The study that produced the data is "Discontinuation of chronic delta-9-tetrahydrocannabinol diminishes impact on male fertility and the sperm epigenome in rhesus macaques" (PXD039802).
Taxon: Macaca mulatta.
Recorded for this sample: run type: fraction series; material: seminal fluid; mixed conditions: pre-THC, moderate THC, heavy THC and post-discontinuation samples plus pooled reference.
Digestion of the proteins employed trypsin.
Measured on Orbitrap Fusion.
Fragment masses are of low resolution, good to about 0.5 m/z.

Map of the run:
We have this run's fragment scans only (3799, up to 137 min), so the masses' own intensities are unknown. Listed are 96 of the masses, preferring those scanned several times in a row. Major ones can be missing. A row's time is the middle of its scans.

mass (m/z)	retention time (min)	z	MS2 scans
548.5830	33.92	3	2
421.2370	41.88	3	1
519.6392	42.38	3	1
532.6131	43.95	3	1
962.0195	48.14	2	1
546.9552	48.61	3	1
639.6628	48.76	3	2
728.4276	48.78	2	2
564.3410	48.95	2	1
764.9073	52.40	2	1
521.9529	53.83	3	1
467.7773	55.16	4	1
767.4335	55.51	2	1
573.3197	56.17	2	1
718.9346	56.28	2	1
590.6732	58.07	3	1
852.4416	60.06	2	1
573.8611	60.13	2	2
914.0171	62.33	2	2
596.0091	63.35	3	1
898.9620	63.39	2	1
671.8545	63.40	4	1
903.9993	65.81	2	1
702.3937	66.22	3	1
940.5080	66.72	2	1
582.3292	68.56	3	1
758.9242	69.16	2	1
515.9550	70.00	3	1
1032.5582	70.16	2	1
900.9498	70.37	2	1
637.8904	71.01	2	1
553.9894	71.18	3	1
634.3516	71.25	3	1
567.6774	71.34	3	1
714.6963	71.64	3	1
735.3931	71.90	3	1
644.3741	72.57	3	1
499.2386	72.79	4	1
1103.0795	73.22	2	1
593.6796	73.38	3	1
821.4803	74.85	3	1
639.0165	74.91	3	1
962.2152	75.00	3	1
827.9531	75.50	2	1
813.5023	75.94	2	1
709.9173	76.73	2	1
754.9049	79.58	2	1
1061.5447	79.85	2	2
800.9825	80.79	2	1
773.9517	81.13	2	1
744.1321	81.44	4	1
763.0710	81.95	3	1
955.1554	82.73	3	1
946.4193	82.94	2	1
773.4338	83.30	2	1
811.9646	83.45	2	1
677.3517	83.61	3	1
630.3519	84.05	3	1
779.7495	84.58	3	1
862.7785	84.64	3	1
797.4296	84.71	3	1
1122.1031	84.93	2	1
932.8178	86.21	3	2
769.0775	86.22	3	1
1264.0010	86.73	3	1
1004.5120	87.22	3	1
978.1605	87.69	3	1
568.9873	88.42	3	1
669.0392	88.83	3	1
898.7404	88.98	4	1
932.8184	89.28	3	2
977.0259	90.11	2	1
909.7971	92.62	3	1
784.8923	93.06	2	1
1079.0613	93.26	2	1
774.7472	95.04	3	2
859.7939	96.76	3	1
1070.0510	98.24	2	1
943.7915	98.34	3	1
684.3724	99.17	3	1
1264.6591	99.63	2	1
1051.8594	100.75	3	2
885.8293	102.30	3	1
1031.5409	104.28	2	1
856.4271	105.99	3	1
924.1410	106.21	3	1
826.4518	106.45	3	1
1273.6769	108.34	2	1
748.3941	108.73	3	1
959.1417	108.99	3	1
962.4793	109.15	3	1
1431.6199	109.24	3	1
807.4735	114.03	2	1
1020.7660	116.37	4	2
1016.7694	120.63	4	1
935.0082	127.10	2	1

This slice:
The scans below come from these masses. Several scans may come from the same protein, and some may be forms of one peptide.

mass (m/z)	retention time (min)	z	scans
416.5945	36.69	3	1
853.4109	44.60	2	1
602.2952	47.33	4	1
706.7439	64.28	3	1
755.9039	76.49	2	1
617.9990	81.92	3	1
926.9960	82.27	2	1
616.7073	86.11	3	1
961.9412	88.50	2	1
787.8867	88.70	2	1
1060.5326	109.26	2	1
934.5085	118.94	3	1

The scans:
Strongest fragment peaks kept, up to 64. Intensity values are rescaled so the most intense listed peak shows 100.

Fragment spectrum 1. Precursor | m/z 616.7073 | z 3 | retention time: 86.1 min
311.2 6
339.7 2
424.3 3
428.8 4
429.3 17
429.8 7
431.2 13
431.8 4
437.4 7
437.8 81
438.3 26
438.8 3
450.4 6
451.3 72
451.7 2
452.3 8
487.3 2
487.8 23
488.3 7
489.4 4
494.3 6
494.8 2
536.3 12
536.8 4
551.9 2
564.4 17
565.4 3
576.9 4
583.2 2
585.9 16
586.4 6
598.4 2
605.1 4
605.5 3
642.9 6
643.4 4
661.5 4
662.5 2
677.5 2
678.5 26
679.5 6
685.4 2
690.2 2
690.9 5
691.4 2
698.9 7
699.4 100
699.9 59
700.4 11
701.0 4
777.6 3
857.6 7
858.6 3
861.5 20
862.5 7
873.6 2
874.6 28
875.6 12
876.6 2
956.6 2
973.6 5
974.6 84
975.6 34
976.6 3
Possible identities: {"(tmtpro)-ALEQDLPVNIK(tmtpro)": "near certain, 99%"}
Assigned peaks:
mz,ion
431.2,b5²⁺
437.8,y5²⁺
451.3,y1
487.8,b6²⁺
494.3,y6²⁺
536.3,b7²⁺
564.4,y2
565.4,y2 iso1
585.9,b8²⁺
642.9,b9²⁺
661.5,y3-NH3
662.5,y3-NH3 iso1
678.5,y3
679.5,y3 iso1
699.4,b10²⁺
777.6,y4
861.5,b5
862.5,b5 iso1
874.6,y5
875.6,y5 iso1
956.6,b6-H2O
974.6,b6
975.6,b6 iso1

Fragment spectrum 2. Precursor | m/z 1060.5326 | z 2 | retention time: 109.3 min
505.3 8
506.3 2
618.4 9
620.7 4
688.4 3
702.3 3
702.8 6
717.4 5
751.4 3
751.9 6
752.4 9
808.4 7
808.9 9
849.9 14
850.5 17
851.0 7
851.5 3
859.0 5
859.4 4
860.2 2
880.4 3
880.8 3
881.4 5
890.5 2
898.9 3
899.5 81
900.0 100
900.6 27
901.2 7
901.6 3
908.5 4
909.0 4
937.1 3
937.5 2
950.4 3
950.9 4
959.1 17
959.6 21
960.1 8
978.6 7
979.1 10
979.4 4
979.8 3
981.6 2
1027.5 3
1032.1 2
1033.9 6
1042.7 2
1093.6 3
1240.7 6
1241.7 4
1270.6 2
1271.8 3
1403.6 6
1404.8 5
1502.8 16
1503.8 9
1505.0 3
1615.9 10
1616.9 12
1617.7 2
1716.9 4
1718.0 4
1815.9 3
Possible identities: {"(tmtpro)-QSC(cam)AVENFYVLTVTGQ": "very likely, 90%"}
Assigned peaks:
mz,ion
505.3,y5
506.3,y5 iso1
618.4,y6
717.4,y7
751.4,b4
850.5,b5
880.4,y8
1027.5,y9
1093.6,b7
1240.7,b8
1241.7,b8 iso1
1270.6,y11
1403.6,b9
1404.8,b9 iso1
1502.8,b10
1503.8,b10 iso1
1615.9,b11
1616.9,b11 iso1
1716.9,b12
1718.0,b12 iso1
1815.9,b13

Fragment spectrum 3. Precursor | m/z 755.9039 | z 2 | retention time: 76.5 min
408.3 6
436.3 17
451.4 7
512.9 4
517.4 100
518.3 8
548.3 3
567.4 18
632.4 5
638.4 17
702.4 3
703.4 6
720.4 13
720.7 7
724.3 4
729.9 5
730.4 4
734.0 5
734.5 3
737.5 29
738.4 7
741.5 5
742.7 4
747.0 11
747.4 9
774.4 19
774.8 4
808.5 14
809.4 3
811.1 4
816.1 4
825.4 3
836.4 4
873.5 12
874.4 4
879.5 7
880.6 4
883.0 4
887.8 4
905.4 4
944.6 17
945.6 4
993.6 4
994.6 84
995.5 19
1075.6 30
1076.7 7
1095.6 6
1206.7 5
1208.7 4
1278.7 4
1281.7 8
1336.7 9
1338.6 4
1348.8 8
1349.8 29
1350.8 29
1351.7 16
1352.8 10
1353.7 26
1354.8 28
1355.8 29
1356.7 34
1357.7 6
Possible identities: {"(tmtpro)-MMAVAADTLQR": "near certain, 99%"}
Assigned peaks:
mz,ion
408.3,a1
436.3,b1
517.4,y4
518.3,y4 iso1
567.4,b2
632.4,y5
638.4,b3
703.4,y6
737.5,b4
738.4,b4 iso1
747.0,prec-H2O²⁺
774.4,y7
808.5,b5
809.4,b5 iso1
873.5,y8
874.4,y8 iso1
879.5,b6
880.6,b6 iso1
944.6,y9
945.6,y9 iso1
994.6,b7
995.5,b7 iso1
1075.6,y10
1076.7,y10 iso1
1095.6,b8
1208.7,b9
1336.7,b10

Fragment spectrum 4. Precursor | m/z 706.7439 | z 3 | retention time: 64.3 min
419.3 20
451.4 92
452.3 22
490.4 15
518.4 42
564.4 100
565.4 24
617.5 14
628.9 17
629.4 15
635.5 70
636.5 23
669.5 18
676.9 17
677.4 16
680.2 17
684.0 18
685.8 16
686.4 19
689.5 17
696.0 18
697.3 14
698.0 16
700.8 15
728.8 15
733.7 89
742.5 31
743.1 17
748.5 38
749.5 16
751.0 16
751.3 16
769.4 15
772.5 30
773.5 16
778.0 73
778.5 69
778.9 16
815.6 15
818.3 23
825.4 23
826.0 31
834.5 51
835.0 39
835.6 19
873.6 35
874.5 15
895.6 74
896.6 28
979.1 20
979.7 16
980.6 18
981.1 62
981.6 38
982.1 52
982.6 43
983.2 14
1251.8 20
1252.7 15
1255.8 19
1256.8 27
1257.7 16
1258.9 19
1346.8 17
Possible identities: {"(tmtpro)-AQINQGESITHALK(tmtpro)": "likely, 75%", "something unlisted": "long shot, 25%"}
Assigned peaks:
mz,ion
451.4,y1
452.3,y1 iso1
564.4,y2
565.4,y2 iso1
617.5,b3
635.5,y3
636.5,y3 iso1
700.8,prec-H2O³⁺
742.5,b11²⁺
751.3,y11²⁺
772.5,y4
773.5,y4 iso1
778.0,b12²⁺
834.5,b13²⁺
873.6,y5
874.5,y5 iso1
1346.8,b10

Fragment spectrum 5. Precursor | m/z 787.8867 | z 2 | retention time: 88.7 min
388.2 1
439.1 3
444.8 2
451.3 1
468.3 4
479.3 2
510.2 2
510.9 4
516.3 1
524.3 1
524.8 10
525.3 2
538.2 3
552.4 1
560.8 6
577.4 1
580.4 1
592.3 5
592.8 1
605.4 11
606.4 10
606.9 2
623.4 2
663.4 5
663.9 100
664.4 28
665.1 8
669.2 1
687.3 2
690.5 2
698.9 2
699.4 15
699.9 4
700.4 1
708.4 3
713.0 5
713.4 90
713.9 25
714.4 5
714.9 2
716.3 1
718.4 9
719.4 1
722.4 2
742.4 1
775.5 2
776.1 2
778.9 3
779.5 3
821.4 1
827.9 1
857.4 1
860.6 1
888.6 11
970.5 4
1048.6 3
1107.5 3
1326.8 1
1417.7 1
Possible identities: {"(tmtpro)-YHLGLC(cam)YDVM": "near certain, 99%"}
Assigned peaks:
mz,ion
468.3,b1
510.2,y4-NH3
524.8,b6²⁺
605.4,b2
663.9,b8²⁺
687.3,y5
713.4,b9²⁺
718.4,b3
719.4,b3 iso1
775.5,b4
778.9,prec-H2O²⁺
888.6,b5
970.5,y8
1048.6,b6
1107.5,y9

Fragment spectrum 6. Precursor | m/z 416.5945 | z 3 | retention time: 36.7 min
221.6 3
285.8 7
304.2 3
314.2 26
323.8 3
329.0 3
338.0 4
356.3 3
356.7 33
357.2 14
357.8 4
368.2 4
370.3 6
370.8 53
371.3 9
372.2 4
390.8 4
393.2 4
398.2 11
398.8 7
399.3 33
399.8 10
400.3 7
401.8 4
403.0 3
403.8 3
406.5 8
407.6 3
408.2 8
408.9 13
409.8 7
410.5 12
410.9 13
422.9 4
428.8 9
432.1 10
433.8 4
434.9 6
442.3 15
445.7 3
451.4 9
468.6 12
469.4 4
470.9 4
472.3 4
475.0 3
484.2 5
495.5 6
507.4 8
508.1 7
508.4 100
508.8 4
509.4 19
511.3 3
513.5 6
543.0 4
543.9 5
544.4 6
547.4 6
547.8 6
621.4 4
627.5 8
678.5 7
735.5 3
Possible identities: {"(tmtpro)-HAGGLGK(tmtpro)": "near certain, 99%"}
Assigned peaks:
mz,ion
314.2,b4²⁺
370.8,b5²⁺
399.3,b6²⁺
403.8,y6²⁺
410.9,prec-H2O³⁺
442.3,b1
451.4,y1
508.4,y2
621.4,y3
627.5,b4
678.5,y4
735.5,y5

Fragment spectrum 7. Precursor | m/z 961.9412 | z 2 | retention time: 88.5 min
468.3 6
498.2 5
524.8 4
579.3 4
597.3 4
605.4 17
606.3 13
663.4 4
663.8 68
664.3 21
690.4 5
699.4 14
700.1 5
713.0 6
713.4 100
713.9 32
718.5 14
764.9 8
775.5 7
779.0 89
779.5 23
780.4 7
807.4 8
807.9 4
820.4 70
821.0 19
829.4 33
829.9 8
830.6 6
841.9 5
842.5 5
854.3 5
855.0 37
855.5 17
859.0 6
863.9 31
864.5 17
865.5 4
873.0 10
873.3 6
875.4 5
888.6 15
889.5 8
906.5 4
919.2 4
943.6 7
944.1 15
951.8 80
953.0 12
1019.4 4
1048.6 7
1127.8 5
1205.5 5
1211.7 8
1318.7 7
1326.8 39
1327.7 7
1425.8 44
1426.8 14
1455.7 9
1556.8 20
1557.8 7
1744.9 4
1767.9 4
Compared with scan 5, this peptide measures about 348.11 Da heavier. Recurring here: scan 5's b2, b3, b4, b5, b6, b6²⁺, b8²⁺ and b9²⁺. Moved by the same mass: that scan's y8 to 1318.7 (y11 here), y9 to 1455.7 (y12 here).
Possible identities: {"(tmtpro)-YHLGLC(cam)YDVMTSC(cam)": "near certain, 99%"}
Assigned peaks:
mz,ion
468.3,b1
498.2,y4
524.8,b6²⁺
579.3,y5-H2O
597.3,y5
605.4,b2
663.8,b8²⁺
690.4,a3
713.4,b9²⁺
718.5,b3
775.5,b4
779.0,b10²⁺
829.4,b11²⁺
873.0,b12²⁺
875.4,y7
888.6,b5
889.5,b5 iso1
1048.6,b6
1205.5,y10
1211.7,b7
1318.7,y11
1326.8,b8
1327.7,b8 iso1
1425.8,b9
1426.8,b9 iso1
1455.7,y12
1556.8,b10
1557.8,b10 iso1
1744.9,b12

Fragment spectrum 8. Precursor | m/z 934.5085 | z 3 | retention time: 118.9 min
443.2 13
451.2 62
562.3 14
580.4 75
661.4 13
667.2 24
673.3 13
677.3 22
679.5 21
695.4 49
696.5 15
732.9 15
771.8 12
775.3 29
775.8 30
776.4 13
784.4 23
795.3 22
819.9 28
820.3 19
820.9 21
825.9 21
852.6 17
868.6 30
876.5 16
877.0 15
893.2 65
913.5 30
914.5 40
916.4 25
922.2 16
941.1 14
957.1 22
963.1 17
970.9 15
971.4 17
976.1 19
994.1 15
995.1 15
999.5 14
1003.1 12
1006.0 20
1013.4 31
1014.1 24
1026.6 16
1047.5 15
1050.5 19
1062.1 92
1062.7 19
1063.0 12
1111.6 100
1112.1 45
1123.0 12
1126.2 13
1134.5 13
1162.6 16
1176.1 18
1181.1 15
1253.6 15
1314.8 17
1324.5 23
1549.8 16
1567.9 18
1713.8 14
Possible identities: {"(tmtpro)-FIIEGMEEAGSVALEELVEK(tmtpro)": "near certain, 99%"}
Assigned peaks:
mz,ion
451.2,y1
562.3,y2-H2O
580.4,y2
661.4,y3-H2O or b3-NH3
679.5,y3
784.4,b12²⁺
819.9,b13²⁺
876.5,b14²⁺
941.1,b15²⁺
1006.0,b16²⁺
1050.5,y6
1062.1,b17²⁺
1062.7,y17²⁺
1111.6,b18²⁺
1176.1,b19²⁺ or y19²⁺
1253.6,b8
1324.5,b9
1549.8,b12-H2O
1567.9,b12

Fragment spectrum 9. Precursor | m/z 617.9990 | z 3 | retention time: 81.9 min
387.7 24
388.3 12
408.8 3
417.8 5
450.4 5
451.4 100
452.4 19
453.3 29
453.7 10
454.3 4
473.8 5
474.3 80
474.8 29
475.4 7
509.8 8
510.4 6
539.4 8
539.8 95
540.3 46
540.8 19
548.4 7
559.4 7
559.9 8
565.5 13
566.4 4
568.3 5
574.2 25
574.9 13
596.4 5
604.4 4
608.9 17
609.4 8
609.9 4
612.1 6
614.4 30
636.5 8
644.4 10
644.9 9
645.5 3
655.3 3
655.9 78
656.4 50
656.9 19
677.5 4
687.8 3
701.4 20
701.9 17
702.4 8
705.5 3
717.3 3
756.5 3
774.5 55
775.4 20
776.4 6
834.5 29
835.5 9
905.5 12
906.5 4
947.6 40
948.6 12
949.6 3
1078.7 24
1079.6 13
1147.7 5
Possible identities: {"(tmtpro)-VEATEIMC(cam)YK(tmtpro)": "near certain, 99%"}
Assigned peaks:
mz,ion
387.7,y3²⁺
408.8,b5-H2O²⁺
417.8,b5²⁺
451.4,y1
452.4,y1 iso1
453.3,y4²⁺
474.3,b6²⁺
509.8,y5²⁺
539.8,b7²⁺
565.5,y6-H2O²⁺
574.2,y6²⁺
604.4,b3
614.4,y2
677.5,a4
701.4,b9²⁺
705.5,b4
756.5,y3-H2O
774.5,y3
775.4,y3 iso1
834.5,b5
835.5,b5 iso1
905.5,y4
906.5,y4 iso1
947.6,b6
948.6,b6 iso1
1078.7,b7
1079.6,b7 iso1
1147.7,y6

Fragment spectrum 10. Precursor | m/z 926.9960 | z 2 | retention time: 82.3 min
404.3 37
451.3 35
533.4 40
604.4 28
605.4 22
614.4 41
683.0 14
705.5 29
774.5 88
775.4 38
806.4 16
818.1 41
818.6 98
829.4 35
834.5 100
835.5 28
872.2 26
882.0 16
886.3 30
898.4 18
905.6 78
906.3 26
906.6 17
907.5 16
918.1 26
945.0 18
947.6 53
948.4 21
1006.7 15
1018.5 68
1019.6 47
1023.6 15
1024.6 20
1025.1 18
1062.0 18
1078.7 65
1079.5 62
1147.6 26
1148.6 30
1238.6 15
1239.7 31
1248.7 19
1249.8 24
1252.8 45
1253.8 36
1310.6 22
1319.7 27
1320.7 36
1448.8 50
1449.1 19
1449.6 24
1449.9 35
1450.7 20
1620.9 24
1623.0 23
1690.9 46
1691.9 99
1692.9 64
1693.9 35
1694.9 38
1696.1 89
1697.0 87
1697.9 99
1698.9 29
Possible identities: {"(tmtpro)-VEATEIMC(cam)YK(tmtpro) picked at isotope +1": "near certain, 99%"}
Assigned peaks:
mz,ion
404.3,b1
451.3,y1
533.4,b2
604.4,b3
614.4,y2
705.5,b4
774.5,y3
775.4,y3 iso1
834.5,b5
835.5,b5 iso1
905.6,y4
947.6,b6
1018.5,y5
1019.6,y5 iso1
1078.7,b7
1147.6,y6
1238.6,b8
1248.7,y7
1319.7,y8
1448.8,y9

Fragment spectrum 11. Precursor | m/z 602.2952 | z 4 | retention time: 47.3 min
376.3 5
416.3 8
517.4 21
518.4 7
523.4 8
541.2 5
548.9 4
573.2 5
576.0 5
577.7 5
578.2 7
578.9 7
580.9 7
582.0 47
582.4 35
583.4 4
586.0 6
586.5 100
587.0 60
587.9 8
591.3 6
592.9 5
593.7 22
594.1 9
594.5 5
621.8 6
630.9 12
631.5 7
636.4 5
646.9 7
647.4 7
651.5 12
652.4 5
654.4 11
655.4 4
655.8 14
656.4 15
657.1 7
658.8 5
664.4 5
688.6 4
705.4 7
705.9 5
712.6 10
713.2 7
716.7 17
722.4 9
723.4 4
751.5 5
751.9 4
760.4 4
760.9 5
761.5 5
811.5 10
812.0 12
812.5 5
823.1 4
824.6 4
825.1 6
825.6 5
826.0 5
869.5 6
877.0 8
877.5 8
Possible identities: {"(tmtpro)-AFQAM(ox)QVHC(cam)NNMHTLGAR": "near certain, 99%"}
Assigned peaks:
mz,ion
376.3,b1
416.3,y4
517.4,y5
518.4,y5 iso1
523.4,b2
587.0,y10²⁺
630.9,b13³⁺
636.4,y6-H2O
651.5,b3
652.4,b3 iso1
654.4,y6
655.4,y6 iso1
655.8,y11²⁺
722.4,b4
723.4,b4 iso1
811.5,b11²⁺
869.5,b5
877.0,b12²⁺

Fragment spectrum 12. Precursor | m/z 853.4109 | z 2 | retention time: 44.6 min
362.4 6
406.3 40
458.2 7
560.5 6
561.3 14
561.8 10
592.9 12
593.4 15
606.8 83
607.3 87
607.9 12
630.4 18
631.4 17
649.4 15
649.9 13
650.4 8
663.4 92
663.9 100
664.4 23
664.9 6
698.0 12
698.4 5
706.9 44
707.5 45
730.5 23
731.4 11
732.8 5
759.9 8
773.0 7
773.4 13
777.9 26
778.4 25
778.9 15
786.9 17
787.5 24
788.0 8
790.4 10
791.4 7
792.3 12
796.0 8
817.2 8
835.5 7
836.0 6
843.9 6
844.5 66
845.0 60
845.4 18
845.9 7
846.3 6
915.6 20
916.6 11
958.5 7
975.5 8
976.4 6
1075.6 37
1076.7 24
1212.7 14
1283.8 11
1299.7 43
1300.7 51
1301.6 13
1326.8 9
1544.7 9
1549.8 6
Possible identities: unassigned

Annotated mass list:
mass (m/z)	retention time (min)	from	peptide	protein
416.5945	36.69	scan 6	(tmtpro)-HAGGLGK(tmtpro)	DDR1
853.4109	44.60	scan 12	unassigned	-
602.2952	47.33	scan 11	(tmtpro)-AFQAM(ox)QVHC(cam)NNMHTLGAR	DDR1
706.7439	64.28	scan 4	(tmtpro)-AQINQGESITHALK(tmtpro) (uncertain)	CAP1, if the peptide is right
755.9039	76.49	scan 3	(tmtpro)-MMAVAADTLQR	CNDP1
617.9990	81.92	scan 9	(tmtpro)-VEATEIMC(cam)YK(tmtpro)	PATE2
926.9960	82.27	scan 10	(tmtpro)-VEATEIMC(cam)YK(tmtpro) picked at isotope +1	PATE2
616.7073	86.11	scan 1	(tmtpro)-ALEQDLPVNIK(tmtpro)	CNDP1
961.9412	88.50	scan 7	(tmtpro)-YHLGLC(cam)YDVMTSC(cam)	PATE2
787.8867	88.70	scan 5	(tmtpro)-YHLGLC(cam)YDVM	PATE2
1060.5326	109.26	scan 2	(tmtpro)-QSC(cam)AVENFYVLTVTGQ	PATE2
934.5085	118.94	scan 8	(tmtpro)-FIIEGMEEAGSVALEELVEK(tmtpro)	CNDP1

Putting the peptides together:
- Scans 1, 3 and 8: 3 peptides of Carnosine dipeptidase 1 (CNDP1, A0A1D5RC16). These scans cover residues 82-92 and 187-217 of its 512 residues.
- Scans 2, 5, 7, 9 and 10: 4 peptides of Prostate and testis expressed 2 (PATE2, A0A1D5QFY0). These scans cover residues 41-50, 54-66 and 72-87 of its 130 residues.
- Scans 6 and 11: 2 peptides of Epithelial discoidin domain-containing receptor 1 (DDR1, F7BW77). These scans cover residues 132-138 and 305-322 of its 939 residues.